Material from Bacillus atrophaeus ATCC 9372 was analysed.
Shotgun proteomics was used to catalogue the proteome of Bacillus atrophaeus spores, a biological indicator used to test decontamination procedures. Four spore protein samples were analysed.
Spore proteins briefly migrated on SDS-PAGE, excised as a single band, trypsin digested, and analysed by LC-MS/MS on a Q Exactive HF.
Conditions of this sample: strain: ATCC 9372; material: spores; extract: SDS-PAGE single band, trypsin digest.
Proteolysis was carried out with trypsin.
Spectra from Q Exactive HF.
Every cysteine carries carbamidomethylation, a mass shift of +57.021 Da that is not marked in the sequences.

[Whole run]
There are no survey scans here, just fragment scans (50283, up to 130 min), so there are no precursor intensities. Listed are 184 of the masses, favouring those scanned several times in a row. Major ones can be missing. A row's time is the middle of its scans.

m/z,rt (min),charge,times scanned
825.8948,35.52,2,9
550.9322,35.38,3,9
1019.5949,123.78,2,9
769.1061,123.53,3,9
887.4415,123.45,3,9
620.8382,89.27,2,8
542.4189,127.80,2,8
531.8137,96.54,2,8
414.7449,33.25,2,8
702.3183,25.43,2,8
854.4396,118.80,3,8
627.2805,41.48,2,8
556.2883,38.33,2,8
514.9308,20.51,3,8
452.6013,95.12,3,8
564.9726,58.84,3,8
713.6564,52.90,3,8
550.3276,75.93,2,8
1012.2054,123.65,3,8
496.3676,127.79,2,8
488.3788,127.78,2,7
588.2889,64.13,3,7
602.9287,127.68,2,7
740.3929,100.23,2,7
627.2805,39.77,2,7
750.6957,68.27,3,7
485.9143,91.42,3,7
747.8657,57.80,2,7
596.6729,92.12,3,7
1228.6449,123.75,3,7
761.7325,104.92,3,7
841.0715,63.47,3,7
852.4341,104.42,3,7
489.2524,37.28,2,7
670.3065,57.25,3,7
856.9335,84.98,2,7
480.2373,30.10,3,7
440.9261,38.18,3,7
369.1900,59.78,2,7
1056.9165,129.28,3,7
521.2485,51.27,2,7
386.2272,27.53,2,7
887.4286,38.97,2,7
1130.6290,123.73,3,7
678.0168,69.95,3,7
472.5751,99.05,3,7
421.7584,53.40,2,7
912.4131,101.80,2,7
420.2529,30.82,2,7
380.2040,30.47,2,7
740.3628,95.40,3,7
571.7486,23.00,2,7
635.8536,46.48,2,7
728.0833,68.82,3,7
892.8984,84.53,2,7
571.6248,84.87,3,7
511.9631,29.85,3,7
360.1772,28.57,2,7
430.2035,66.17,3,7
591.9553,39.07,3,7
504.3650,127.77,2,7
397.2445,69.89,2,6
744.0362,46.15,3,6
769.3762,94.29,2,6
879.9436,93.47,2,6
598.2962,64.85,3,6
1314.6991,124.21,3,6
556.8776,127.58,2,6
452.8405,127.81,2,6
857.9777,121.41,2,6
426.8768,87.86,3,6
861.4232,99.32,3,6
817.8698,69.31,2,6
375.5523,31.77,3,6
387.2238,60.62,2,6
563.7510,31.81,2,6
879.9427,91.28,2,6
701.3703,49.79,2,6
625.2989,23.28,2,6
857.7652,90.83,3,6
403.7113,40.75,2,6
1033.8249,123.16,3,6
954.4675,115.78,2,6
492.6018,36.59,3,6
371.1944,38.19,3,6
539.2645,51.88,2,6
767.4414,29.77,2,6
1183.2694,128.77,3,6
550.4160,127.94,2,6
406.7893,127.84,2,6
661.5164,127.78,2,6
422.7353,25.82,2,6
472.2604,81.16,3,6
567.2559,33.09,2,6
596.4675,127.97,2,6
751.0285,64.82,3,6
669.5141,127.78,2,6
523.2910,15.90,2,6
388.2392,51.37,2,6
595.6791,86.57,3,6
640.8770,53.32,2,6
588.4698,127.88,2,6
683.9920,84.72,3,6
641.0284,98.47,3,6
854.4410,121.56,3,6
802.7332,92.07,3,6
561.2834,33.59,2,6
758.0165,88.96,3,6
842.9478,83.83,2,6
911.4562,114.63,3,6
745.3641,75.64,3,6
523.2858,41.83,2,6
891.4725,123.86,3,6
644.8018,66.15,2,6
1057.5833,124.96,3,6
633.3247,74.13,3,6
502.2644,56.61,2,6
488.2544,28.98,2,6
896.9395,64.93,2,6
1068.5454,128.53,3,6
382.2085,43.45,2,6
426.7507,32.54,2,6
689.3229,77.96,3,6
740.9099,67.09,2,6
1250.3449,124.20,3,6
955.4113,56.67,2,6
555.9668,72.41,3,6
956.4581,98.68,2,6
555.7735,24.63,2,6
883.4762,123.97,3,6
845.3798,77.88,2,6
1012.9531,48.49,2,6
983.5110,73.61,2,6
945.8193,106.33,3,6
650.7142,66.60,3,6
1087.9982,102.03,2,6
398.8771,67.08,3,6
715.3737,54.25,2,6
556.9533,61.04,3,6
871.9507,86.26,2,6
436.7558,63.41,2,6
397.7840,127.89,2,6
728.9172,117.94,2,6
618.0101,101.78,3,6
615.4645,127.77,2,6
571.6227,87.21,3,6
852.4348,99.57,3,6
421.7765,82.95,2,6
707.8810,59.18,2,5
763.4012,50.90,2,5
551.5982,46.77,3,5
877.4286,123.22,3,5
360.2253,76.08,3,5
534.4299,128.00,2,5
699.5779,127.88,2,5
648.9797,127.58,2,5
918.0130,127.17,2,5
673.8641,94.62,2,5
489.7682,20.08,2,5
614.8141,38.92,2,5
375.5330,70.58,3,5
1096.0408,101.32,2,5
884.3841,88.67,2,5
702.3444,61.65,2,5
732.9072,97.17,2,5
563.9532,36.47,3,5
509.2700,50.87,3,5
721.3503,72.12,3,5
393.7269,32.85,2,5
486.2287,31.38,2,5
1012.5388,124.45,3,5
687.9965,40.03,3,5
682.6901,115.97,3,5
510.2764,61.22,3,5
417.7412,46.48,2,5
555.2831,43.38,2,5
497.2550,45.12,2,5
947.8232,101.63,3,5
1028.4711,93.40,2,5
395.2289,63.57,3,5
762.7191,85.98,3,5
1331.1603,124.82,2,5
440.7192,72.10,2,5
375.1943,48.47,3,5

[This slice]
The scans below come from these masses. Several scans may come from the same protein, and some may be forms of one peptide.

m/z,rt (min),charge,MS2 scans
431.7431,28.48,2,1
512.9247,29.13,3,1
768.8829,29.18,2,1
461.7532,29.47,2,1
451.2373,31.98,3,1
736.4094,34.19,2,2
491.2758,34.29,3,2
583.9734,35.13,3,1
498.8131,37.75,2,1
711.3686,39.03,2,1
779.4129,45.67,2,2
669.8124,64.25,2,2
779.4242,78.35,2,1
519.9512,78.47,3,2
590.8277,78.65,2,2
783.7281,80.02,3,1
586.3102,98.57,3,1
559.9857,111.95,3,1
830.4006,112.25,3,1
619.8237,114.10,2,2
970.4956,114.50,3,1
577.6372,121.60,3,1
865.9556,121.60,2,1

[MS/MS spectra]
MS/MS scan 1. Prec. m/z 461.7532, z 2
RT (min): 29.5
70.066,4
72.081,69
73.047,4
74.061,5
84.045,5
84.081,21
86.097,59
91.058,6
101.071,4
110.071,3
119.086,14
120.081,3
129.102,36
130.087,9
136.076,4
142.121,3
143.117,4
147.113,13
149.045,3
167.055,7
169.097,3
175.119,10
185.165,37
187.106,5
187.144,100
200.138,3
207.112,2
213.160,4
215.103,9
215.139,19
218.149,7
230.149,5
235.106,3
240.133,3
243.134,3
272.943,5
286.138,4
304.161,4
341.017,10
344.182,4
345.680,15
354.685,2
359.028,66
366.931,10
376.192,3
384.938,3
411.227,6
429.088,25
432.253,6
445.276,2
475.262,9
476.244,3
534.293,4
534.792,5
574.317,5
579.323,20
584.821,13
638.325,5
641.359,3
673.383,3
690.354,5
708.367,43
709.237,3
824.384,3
Shortlist: {"TIEFKER": 0.99}
From: Protein translocase subunit SecA (secA, A0ABM5M1H7)
Peaks accounted for:
ion	m/z
y1	175.119
y2	304.161
y3	432.253
y4	579.323
y5	708.367
y5^2	354.685
y6^2	411.227
b2	215.139
b3	344.182
y5-H2O	690.354
y5-H2O^2	345.680
a1	74.061
a2	187.144
immonium E-H2O	84.045
immonium K-NH3	84.081
immonium L/I	86.097
immonium F	120.081

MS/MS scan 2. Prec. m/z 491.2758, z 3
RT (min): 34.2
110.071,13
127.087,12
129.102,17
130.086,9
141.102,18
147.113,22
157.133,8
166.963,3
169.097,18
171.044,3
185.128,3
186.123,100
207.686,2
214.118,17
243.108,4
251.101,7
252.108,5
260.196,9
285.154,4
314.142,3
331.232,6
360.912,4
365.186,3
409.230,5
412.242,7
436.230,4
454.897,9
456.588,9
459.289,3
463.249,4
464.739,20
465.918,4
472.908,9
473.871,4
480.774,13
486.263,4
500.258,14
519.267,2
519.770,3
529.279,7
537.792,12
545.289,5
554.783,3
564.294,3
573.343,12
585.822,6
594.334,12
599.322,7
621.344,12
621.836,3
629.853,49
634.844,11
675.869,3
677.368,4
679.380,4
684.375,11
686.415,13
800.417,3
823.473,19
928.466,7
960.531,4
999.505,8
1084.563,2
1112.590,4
Shortlist: {"NVALNHHINQALK": 0.99}
From: Protein translocase subunit SecA (secA, A0ABM5M1H7)
Peaks accounted for:
ion	m/z
y1	147.113
y2	260.196
y3	331.232
y4	459.289
y5	573.343
y6	686.415
y7	823.473
y7^2	412.242
y8	960.531
y8^2	480.774
y9^2	537.792
y10^2	594.334
y11^2	629.853
y12^2	679.380
b2	214.118
b3	285.154
y1-H2O	129.102
y1-NH3	130.086
y9-NH3^2	529.279
y10-NH3^2	585.822
y11-NH3^2	621.344
a2	186.123
int. AL-CO	157.133
int. AL	185.128
int. NQ	243.108
int. NH	252.108
int. ALNH	436.230
immonium H	110.071

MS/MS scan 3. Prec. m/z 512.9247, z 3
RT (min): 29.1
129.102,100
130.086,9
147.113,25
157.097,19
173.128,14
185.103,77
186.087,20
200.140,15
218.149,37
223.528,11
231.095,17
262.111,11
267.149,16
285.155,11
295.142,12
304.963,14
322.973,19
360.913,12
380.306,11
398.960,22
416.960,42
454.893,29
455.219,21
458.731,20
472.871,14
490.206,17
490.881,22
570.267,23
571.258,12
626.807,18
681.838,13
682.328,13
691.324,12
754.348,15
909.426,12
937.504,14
Shortlist: {"GVQLTEEGM(ox)TKAEK": 0.90}
From: Protein translocase subunit SecA (secA, A0ABM5M1H7)
Peaks accounted for:
ion	m/z
y1	147.113
y8	909.426
y8^2	455.219
y10^2	570.267
y11^2	626.807
b2	157.097
b3	285.155
y1-NH3	130.086
y12-NH3^2	682.328
a2	129.102

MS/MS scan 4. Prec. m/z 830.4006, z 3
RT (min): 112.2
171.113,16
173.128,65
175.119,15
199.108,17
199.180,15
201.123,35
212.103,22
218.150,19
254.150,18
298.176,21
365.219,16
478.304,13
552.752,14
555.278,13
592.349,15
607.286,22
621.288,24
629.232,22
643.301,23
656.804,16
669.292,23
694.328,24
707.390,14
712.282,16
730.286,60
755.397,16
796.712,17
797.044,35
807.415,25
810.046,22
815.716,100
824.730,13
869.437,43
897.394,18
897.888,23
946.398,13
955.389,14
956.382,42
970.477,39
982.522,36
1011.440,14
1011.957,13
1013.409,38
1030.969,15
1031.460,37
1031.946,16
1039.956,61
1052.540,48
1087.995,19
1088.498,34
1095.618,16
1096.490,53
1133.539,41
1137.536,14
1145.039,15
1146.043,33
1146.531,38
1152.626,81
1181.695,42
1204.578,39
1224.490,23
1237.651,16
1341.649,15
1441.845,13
Shortlist: {"SLIDDEMIDGYGKPFTDGQIFK": 0.90}
From: Hydrolase (BATR1942_13555, A0ABM5M0S5)
Peaks accounted for:
ion	m/z
y5	592.349
y9	1052.540
y11	1237.651
y19^2	1088.498
y20^2	1145.039
b2	201.123
a2	173.128
p-NH3^3	824.730

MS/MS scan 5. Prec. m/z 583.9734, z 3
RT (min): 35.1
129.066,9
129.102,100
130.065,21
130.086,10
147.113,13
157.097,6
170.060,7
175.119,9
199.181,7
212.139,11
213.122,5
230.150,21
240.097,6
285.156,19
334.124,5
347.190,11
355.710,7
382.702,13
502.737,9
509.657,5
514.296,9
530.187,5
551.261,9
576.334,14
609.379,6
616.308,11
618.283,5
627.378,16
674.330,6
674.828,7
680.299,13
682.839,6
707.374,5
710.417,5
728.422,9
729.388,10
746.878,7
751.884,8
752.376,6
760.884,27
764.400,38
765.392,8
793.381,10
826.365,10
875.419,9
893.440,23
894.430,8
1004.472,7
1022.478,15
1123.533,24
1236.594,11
Shortlist: {"TKGVQLTEEGMTKAEK": 0.99}
From: Protein translocase subunit SecA (secA, A0ABM5M1H7)
Peaks accounted for:
ion	m/z
y1	147.113
y3	347.190
y5	576.334
y6	707.374
y7	764.400
y7^2	382.702
y8	893.440
y9	1022.478
y10	1123.533
y11	1236.594
y12^2	682.839
y14^2	760.884
b2	230.150
b5	514.296
b6	627.378
b7	728.422
y1-H2O	129.102
y1-NH3	130.086
y8-H2O	875.419
y9-H2O	1004.472
y9-H2O^2	502.737
y12-NH3^2	674.330
y14-H2O^2	751.884
y14-NH3^2	752.376
b2-H2O	212.139
b2-NH3	213.122
b6-H2O	609.379
b7-H2O	710.417
b7-H2O^2	355.710
int. GV	157.097
int. GVQ	285.156
y12-NH3^2 13C	674.828

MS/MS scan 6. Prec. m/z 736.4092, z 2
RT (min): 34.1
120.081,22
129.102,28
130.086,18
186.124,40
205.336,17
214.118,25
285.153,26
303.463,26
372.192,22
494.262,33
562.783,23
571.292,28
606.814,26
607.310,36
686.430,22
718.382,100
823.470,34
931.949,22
The same neutral mass as scan 2, at another charge and at about the same time. Shared peaks include that scan's b2, b3, y6 and y7.
Shortlist: {"NVALNHHINQALK": 0.99}
From: Protein translocase subunit SecA (secA, A0ABM5M1H7)
Peaks accounted for:
ion	m/z
y6	686.430
y7	823.470
b2	214.118
b3	285.153
b10^2	571.292
b11^2	606.814
y1-H2O	129.102
y1-NH3	130.086
b5-H2O	494.262
b10-NH3^2	562.783
a2	186.124

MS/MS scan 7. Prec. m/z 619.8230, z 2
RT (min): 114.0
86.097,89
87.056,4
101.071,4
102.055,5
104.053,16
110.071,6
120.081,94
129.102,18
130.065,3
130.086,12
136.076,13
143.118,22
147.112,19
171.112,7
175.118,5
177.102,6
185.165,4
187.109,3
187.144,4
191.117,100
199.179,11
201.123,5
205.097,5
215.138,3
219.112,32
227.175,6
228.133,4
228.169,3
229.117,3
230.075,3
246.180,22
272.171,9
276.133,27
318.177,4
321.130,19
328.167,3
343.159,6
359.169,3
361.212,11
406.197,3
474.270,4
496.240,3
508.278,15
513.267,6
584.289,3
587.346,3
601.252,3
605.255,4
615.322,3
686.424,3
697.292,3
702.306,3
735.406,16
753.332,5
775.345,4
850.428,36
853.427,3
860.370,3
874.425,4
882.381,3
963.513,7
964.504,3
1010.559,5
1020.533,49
Shortlist: {"AFGIDNLFDVK": 0.99}
From: Protein translocase subunit SecA (secA, A0ABM5M1H7)
Peaks accounted for:
ion	m/z
y1	147.112
y2	246.180
y4	508.278
y6	735.406
y7	850.428
y8	963.513
y9	1020.533
b2	219.112
b3	276.133
y1-H2O	129.102
y1-NH3	130.086
y2-H2O	228.169
a2	191.117
int. GI-CO	143.118
int. GI	171.112
int. FG-CO	177.102
int. ID-CO	201.123
int. FG	205.097
int. NL	228.133
int. ID	229.117
int. DN	230.075
int. IDN	343.159
immonium L/I	86.097
immonium N	87.056
immonium F	120.081

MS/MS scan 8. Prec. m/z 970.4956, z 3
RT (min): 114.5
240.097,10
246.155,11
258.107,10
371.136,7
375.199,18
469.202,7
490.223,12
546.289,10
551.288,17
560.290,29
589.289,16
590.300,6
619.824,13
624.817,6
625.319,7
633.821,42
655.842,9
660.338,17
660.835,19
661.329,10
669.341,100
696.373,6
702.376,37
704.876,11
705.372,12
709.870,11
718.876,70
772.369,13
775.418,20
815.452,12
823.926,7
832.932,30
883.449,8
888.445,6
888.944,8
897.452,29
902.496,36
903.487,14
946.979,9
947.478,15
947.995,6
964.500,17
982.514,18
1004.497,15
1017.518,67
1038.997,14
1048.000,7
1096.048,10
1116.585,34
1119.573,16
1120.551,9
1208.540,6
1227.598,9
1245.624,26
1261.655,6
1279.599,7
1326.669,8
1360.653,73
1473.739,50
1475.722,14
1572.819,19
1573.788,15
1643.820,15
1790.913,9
Shortlist: {"EQMVQRPLHFAVIDEVDSILVDEAR": 0.99}
From: Protein translocase subunit SecA (secA, A0ABM5M1H7)
Peaks accounted for:
ion	m/z
y2	246.155
y3	375.199
y4	490.223
y5	589.289
y6	702.376
y7	815.452
y8	902.496
y9	1017.518
y10	1116.585
y11	1245.624
y12	1360.653
y13	1473.739
y14	1572.819
y15	1643.820
y16	1790.913
y17^2	964.500
y23^2	1326.669
b2	258.107
b6	772.369
b8	982.514
b9	1119.573
b9^2	560.290
b10^2	633.821
b11^2	669.341
b12^2	718.876
b13^2	775.418
b14^2	832.932
b15^2	897.452
b16^2	946.979
b17^2	1004.497
b18^2	1048.000
y11-H2O	1227.598
b2-H2O	240.097
b3-H2O	371.136
b9-H2O^2	551.288
b10-H2O^2	624.817
b10-NH3^2	625.319
b11-H2O^2	660.338
b11-NH3^2	660.835
b12-H2O^2	709.870
b14-H2O^2	823.926
b15-H2O^2	888.445
b15-NH3^2	888.944
b18-H2O^2	1038.997
b19-NH3^2	1096.048
b16^2 13C	947.478

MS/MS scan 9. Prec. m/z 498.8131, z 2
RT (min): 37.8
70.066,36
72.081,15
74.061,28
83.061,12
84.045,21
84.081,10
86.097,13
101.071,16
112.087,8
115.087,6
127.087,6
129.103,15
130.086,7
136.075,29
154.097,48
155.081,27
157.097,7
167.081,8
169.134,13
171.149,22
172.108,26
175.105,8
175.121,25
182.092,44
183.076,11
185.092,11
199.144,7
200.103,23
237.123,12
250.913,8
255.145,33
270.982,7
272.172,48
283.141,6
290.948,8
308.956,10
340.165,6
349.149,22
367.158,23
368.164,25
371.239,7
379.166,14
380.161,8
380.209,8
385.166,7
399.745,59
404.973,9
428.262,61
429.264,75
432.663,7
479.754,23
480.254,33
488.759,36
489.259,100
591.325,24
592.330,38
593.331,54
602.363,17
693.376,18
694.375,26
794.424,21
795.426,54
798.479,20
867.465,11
Shortlist: {"VVPVEIGKR": 0.85, "anything else": 0.15}
From: Hydrolase (BATR1942_13555, A0ABM5M0S5)
Peaks accounted for:
ion	m/z
y1	175.121
y5	602.363
y7	798.479
y7^2	399.745
b2	199.144
a2	171.149
immonium P	70.066
immonium V	72.081
immonium E-H2O	84.045
immonium K-NH3	84.081
immonium L/I	86.097
immonium R-NH3	112.087

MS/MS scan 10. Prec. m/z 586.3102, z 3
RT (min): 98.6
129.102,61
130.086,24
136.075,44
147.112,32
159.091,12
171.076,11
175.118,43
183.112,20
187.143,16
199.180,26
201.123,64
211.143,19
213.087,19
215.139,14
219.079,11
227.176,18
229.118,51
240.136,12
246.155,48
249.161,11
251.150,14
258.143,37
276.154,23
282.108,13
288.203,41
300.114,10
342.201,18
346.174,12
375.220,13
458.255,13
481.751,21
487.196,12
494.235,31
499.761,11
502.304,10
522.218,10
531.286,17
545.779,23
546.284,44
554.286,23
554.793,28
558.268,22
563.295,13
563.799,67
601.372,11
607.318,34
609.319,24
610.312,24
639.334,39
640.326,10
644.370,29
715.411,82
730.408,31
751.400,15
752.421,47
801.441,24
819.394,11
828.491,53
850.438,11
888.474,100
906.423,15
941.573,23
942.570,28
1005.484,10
Shortlist: {"LHQDLPDSVLYSLEK": 0.99}
From: Hydrolase (BATR1942_13555, A0ABM5M0S5)
Peaks accounted for:
ion	m/z
y1	147.112
y2	276.154
y5	639.334
y6	752.421
b2	251.150
b4	494.235
b5	607.318
b7	819.394
b8	906.423
b9	1005.484
y1-H2O	129.102
y1-NH3	130.086
y2-H2O	258.143
y4-H2O	458.255
immonium Y	136.075

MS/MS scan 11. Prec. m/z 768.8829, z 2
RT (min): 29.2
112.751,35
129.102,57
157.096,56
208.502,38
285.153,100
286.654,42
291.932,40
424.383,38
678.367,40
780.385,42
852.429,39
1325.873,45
Shortlist: {"GVQLTEEGM(ox)TKAEK": 0.60, "anything else": 0.40}
From: Protein translocase subunit SecA (secA, A0ABM5M1H7), if the peptide is right
Peaks accounted for:
ion	m/z
y7	780.385
b2	157.096
b3	285.153
a2	129.102

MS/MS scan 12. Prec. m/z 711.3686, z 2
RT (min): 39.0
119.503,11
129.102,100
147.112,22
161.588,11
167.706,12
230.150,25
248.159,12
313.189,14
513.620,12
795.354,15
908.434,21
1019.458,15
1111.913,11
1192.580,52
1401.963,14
Compared with scan 5, the neutral mass is about 328.18 Da lighter. The peaks in common include scan 5's b2 and y1. Moved by the same mass: that scan's y5 to 248.159 (y2 here), y10 to 795.354 (y7 here), y11 to 908.434 (y8 here).
Shortlist: {"TKGVQLTEEGMTK": 0.90}
From: Protein translocase subunit SecA (secA, A0ABM5M1H7)
Peaks accounted for:
ion	m/z
y1	147.112
y2	248.159
y7	795.354
y8	908.434
y11	1192.580
b2	230.150
y1-H2O	129.102
y9-NH3	1019.458

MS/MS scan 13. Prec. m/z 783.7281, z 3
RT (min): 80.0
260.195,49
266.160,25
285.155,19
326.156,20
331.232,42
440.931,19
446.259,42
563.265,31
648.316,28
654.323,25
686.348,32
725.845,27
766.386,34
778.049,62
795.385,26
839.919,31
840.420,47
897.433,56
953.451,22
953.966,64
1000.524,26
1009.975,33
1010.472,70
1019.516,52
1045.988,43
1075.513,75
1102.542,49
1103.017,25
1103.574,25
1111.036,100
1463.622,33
Shortlist: {"KANEIDAIRGNYENLSDDALK": 0.90}
From: Protein translocase subunit SecA (secA, A0ABM5M1H7)
Peaks accounted for:
ion	m/z
y2	260.195
y3	331.232
y4	446.259
y6	648.316
y15^2	839.919
y16^2	897.433
y17^2	953.966
y19^2	1075.513
y20^2	1111.036
b18^2	1009.975
p-NH3^3	778.049
y15^2 13C	840.420
b18^2 13C	1010.472

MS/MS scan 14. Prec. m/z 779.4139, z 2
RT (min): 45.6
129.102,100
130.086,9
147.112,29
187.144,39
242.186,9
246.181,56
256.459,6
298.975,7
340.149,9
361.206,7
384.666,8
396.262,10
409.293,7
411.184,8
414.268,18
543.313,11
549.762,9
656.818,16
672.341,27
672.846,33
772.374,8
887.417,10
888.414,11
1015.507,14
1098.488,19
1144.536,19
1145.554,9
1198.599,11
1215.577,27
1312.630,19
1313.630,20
Shortlist: {"TLKAEKDFTYDVK": 0.99}
From: Protein translocase subunit SecA (secA, A0ABM5M1H7)
Peaks accounted for:
ion	m/z
y1	147.112
y2	246.181
y3	361.206
y6	772.374
y7	887.417
y8	1015.507
y9	1144.536
y10	1215.577
y11^2	672.341
b4	414.268
b5	543.313
b11	1312.630
b11^2	656.818
y1-H2O	129.102
y1-NH3	130.086
b4-H2O	396.262
a2	187.144
int. LK	242.186
y11^2 13C	672.846
y7 13C	888.414
b11 13C	1313.630

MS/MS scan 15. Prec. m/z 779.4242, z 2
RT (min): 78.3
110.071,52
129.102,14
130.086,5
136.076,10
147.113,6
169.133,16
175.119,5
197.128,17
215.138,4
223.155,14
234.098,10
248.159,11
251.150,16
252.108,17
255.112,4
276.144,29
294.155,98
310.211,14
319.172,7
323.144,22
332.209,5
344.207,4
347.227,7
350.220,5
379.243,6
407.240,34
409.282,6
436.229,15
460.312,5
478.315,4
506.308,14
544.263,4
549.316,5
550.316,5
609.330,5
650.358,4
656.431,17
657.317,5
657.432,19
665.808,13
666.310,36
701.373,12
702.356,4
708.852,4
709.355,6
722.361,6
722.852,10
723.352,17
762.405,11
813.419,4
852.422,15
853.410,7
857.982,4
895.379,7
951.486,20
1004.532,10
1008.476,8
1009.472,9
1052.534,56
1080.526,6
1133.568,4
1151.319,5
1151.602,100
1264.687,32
Shortlist: {"GVHIVTVNEYLASR": 0.99}
From: Protein translocase subunit SecA (secA, A0ABM5M1H7)
Peaks accounted for:
ion	m/z
y1	175.119
y5	609.330
y7	852.422
y8	951.486
y9	1052.534
y10	1151.602
y11	1264.687
y12^2	701.373
b3	294.155
b4	407.240
b5	506.308
b3-H2O	276.144
a2	129.102
a4	379.243
a5	478.315
int. HI-CO	223.155
int. HI	251.150
int. VHI	350.220
immonium H	110.071
immonium Y	136.076

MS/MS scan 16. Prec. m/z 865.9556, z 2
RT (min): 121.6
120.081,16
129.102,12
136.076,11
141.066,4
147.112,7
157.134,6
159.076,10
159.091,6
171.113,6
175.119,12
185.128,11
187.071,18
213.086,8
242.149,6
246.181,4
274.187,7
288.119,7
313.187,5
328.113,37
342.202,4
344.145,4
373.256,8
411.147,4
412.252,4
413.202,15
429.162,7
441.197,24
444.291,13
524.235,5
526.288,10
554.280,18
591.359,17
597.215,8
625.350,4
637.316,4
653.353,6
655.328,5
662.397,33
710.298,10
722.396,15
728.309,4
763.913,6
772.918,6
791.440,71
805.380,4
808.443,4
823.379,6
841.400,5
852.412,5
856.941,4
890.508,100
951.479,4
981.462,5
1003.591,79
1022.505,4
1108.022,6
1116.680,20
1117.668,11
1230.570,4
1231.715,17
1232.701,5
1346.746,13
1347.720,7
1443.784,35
Shortlist: {"GETPDDLLVEAFAVVR": 0.99}
From: Protein translocase subunit SecA (secA, A0ABM5M1H7)
Peaks accounted for:
ion	m/z
y1	175.119
y2	274.187
y3	373.256
y4	444.291
y5	591.359
y6	662.397
y7	791.440
y8	890.508
y9	1003.591
y10	1116.680
y11	1231.715
y13	1443.784
y13^2	722.396
y14^2	772.918
b2	187.071
b3	288.119
b7	728.309
b8	841.400
y14-H2O^2	763.913
b6-H2O	597.215
b7-H2O	710.298
b8-H2O	823.379
a2	159.076
p-H2O^2	856.941
int. AV	171.113
int. PD	213.086
int. PDD	328.113
int. DLL	342.202
int. DDL	344.145
int. TPDD	429.162
int. PDDL	441.197
int. PDDLL	554.280
int. PDDLLV	653.353
immonium F	120.081

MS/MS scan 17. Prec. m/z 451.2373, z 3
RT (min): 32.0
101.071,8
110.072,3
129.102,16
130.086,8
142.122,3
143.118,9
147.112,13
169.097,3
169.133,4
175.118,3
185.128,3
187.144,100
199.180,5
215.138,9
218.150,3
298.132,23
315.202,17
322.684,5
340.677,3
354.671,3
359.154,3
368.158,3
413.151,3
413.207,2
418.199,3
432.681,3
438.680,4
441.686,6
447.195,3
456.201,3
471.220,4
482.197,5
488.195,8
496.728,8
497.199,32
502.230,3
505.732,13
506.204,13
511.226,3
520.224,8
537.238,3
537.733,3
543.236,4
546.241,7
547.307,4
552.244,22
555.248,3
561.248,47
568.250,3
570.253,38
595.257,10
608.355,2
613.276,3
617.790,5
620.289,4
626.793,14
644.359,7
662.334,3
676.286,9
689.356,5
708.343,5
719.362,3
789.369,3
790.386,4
Shortlist: {"HREGDLPSEALK": 0.90}
From: Hydrolase (BATR1942_13555, A0ABM5M0S5)
Peaks accounted for:
ion	m/z
y1	147.112
y5	547.307
y6	644.359
y6^2	322.684
b5	595.257
b5^2	298.132
b6	708.343
b6^2	354.671
y1-H2O	129.102
y1-NH3	130.086
b9-H2O^2	502.230
immonium H	110.072

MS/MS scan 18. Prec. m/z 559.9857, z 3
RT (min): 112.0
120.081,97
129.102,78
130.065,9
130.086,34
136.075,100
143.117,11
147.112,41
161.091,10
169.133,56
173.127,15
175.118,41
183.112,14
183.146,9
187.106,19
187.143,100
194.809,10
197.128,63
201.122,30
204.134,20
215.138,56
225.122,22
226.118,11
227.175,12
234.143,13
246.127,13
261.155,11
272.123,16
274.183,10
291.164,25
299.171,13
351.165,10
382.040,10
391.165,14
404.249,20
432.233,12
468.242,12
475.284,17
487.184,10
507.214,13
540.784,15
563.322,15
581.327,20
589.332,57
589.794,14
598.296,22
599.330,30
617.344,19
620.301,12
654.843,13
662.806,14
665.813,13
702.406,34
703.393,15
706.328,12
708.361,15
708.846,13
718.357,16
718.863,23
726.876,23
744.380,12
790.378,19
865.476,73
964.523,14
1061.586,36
Shortlist: {"TLTSTLPVYLNALSGK": 0.99}
From: Protein translocase subunit SecA (secA, A0ABM5M1H7)
Peaks accounted for:
ion	m/z
y1	147.112
y2	204.134
y3	291.164
y4	404.249
y5	475.284
y6	589.332
y7	702.406
y8	865.476
y10	1061.586
b2	215.138
b6	617.344
y1-H2O	129.102
y1-NH3	130.086
y2-NH3	187.106
b2-H2O	197.128
b6-H2O	599.330
a2	187.143
int. LS-CO	173.127
int. LS-H2O	183.112
int. LS	201.122
int. LNA	299.171
immonium Y	136.075

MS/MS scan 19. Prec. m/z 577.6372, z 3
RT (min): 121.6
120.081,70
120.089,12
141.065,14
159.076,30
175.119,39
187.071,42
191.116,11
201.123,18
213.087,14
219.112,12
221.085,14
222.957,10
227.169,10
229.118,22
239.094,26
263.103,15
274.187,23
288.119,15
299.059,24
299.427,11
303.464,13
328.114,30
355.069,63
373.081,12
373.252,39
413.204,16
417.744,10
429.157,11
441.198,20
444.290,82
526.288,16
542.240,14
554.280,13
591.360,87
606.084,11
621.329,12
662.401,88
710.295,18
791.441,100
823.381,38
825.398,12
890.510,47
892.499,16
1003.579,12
The same neutral mass as scan 16, in a different charge state and at about the same time. Recurring here: that scan's y2, y3, y4, y5, y6, y7, y8 and y9.
Shortlist: {"GETPDDLLVEAFAVVR": 0.99}
From: Protein translocase subunit SecA (secA, A0ABM5M1H7)
Peaks accounted for:
ion	m/z
y1	175.119
y2	274.187
y3	373.252
y4	444.290
y5	591.360
y6	662.401
y7	791.441
y8	890.510
y9	1003.579
b2	187.071
b3	288.119
b7-H2O	710.295
b8-H2O	823.381
a2	159.076
int. AF-CO	191.116
int. DL-CO	201.123
int. PD	213.087
int. AF	219.112
int. DL	229.118
int. PDD	328.114
int. PDDL	441.198
int. PDDLL	554.280
immonium F	120.081

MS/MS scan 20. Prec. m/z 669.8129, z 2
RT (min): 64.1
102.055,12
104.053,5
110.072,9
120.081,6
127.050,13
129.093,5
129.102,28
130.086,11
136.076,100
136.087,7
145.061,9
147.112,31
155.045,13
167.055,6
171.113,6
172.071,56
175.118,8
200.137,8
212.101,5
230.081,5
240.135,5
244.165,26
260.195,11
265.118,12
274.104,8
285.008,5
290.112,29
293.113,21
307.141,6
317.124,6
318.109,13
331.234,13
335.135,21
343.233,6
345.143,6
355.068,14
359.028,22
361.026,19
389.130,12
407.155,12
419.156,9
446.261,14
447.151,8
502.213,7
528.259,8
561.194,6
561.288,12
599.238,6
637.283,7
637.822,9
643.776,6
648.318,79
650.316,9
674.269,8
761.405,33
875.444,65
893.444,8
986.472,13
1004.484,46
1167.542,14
Compared with scan 13, the neutral mass is about 1010.55 Da lighter. The peaks in common include scan 13's y2, y3, y4 and y6.
Shortlist: {"GNYENLSDDALK": 0.99}
From: Protein translocase subunit SecA (secA, A0ABM5M1H7)
Peaks accounted for:
ion	m/z
y1	147.112
y2	260.195
y3	331.234
y4	446.261
y5	561.288
y6	648.318
y7	761.405
y8	875.444
y9	1004.484
y10	1167.542
b2	172.071
b3	335.135
y1-H2O	129.102
y1-NH3	130.086
y9-H2O	986.472
b2-NH3	155.045
b3-H2O	317.124
b3-NH3	318.109
b4-NH3	447.151
b5-NH3	561.194
a3	307.141
int. YE-CO	265.118
int. YE	293.113
int. SDDA	389.130
int. NYE	407.155
immonium E	102.055
immonium Y	136.076

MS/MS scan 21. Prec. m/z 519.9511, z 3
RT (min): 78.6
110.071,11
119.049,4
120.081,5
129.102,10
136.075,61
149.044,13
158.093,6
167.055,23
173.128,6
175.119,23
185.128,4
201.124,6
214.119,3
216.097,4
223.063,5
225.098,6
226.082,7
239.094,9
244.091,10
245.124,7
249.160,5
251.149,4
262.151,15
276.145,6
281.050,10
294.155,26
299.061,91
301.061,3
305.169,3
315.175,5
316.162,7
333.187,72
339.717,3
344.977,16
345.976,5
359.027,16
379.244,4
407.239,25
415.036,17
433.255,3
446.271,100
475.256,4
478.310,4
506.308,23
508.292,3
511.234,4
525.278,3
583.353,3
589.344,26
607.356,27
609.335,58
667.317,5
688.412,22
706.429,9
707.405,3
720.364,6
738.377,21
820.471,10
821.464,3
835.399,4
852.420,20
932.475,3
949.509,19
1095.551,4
Same neutral mass as scan 15, at another charge and at about the same time. Recurring here: scan 15's b3, b4, b5, y1, y5 and y7.
Shortlist: {"GVHIVTVNEYLASR": 0.99}
From: Protein translocase subunit SecA (secA, A0ABM5M1H7)
Peaks accounted for:
ion	m/z
y1	175.119
y2	262.151
y3	333.187
y4	446.271
y5	609.335
y5^2	305.169
y6	738.377
y7	852.420
b3	294.155
b4	407.239
b5	506.308
b6	607.356
b7	706.429
b8	820.471
b9	949.509
b9^2	475.256
y1-NH3	158.093
y2-NH3	245.124
y3-H2O	315.175
y3-NH3	316.162
y6-H2O	720.364
y7-NH3	835.399
b3-H2O	276.145
b6-H2O	589.344
b7-H2O	688.412
b9-NH3	932.475
b10-NH3	1095.551
a2	129.102
a4	379.244
a5	478.310
int. VT-CO	173.128
int. LA	185.128
int. VT	201.124
int. VN	214.119
int. NE-CO	216.097
int. NE-H2O	226.082
int. NE	244.091
int. HI	251.149
immonium H	110.071
immonium Y	136.075

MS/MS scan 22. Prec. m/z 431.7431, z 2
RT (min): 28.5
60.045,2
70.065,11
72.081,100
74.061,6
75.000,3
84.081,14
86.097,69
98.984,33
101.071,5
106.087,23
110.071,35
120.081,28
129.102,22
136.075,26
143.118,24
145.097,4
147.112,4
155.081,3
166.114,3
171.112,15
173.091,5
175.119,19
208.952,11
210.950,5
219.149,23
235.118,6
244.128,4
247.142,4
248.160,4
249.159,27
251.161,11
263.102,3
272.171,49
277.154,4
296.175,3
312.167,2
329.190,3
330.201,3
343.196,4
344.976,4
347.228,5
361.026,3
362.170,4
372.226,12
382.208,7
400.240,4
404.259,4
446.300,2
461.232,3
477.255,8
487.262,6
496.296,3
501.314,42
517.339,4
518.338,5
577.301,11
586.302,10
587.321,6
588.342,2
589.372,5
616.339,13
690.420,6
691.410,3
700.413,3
Shortlist: {"VFDPTKR": 0.99}
From: Protein translocase subunit SecA (secA, A0ABM5M1H7)
Peaks accounted for:
ion	m/z
y1	175.119
y3	404.259
y4	501.314
y4^2	251.161
y5	616.339
y6^2	382.208
b2	247.142
b3	362.170
a2	219.149
immonium P	70.065
immonium V	72.081
immonium T	74.061
immonium K-NH3	84.081
immonium F	120.081

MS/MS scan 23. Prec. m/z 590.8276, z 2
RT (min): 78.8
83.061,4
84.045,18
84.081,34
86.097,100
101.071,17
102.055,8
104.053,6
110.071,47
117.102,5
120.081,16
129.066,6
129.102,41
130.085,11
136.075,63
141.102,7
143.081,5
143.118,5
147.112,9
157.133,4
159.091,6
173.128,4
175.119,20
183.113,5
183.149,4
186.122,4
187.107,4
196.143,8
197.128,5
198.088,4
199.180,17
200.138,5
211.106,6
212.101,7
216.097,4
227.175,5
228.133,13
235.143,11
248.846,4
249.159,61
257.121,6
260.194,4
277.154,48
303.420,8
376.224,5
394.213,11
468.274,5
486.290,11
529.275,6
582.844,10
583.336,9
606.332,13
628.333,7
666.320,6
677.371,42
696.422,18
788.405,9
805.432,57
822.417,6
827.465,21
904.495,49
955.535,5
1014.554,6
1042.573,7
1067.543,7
Shortlist: {"LYVQANAFVR": 0.99}
From: Protein translocase subunit SecA (secA, A0ABM5M1H7)
Peaks accounted for:
ion	m/z
y1	175.119
y5	606.332
y6	677.371
y7	805.432
y8	904.495
y9	1067.543
b2	277.154
b3	376.224
y7-NH3	788.405
a2	249.159
int. VQ-CO	200.138
int. VQ	228.133
int. ANA	257.121
immonium Q-NH3	84.045
immonium L/I	86.097
immonium Q	101.071
immonium F	120.081
immonium Y	136.075

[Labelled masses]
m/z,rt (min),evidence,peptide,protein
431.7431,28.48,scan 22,VFDPTKR,secA
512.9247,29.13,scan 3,GVQLTEEGM(ox)TKAEK,secA
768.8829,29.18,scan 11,GVQLTEEGM(ox)TKAEK (uncertain),"secA, if the peptide is right"
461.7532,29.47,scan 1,TIEFKER,secA
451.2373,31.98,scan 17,HREGDLPSEALK,Hydrolase (A0ABM5M0S5)
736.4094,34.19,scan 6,NVALNHHINQALK,secA
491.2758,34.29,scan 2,NVALNHHINQALK,secA
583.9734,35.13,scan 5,TKGVQLTEEGMTKAEK,secA
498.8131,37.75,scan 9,VVPVEIGKR,Hydrolase (A0ABM5M0S5)
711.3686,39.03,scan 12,TKGVQLTEEGMTK,secA
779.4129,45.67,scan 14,TLKAEKDFTYDVK,secA
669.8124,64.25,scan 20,GNYENLSDDALK,secA
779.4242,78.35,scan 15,GVHIVTVNEYLASR,secA
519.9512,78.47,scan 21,GVHIVTVNEYLASR,secA
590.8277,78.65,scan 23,LYVQANAFVR,secA
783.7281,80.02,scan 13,KANEIDAIRGNYENLSDDALK,secA
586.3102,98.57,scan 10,LHQDLPDSVLYSLEK,Hydrolase (A0ABM5M0S5)
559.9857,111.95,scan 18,TLTSTLPVYLNALSGK,secA
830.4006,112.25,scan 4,SLIDDEMIDGYGKPFTDGQIFK,Hydrolase (A0ABM5M0S5)
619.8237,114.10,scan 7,AFGIDNLFDVK,secA
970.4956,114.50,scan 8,EQMVQRPLHFAVIDEVDSILVDEAR,secA
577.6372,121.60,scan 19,GETPDDLLVEAFAVVR,secA
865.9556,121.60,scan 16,GETPDDLLVEAFAVVR,secA

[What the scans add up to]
- Scans 1, 2, 3, 5, 6, 7, 8, 12, 13, 14, 15, 16, 18, 19, 20, 21, 22 and 23: 15 peptides of Protein translocase subunit SecA (secA, A0ABM5M1H7). These scans cover residues 8-14, 22-42, 45-51, 55-70, 107-136, 194-218 and 233-295 of its 841 residues. Scan 11 may belong here too.
- Scans 4, 9, 10 and 17: 4 peptides of Hydrolase (BATR1942_13555, A0ABM5M0S5). These scans cover residues 172-193, 201-212 and 228-251 of its 273 residues.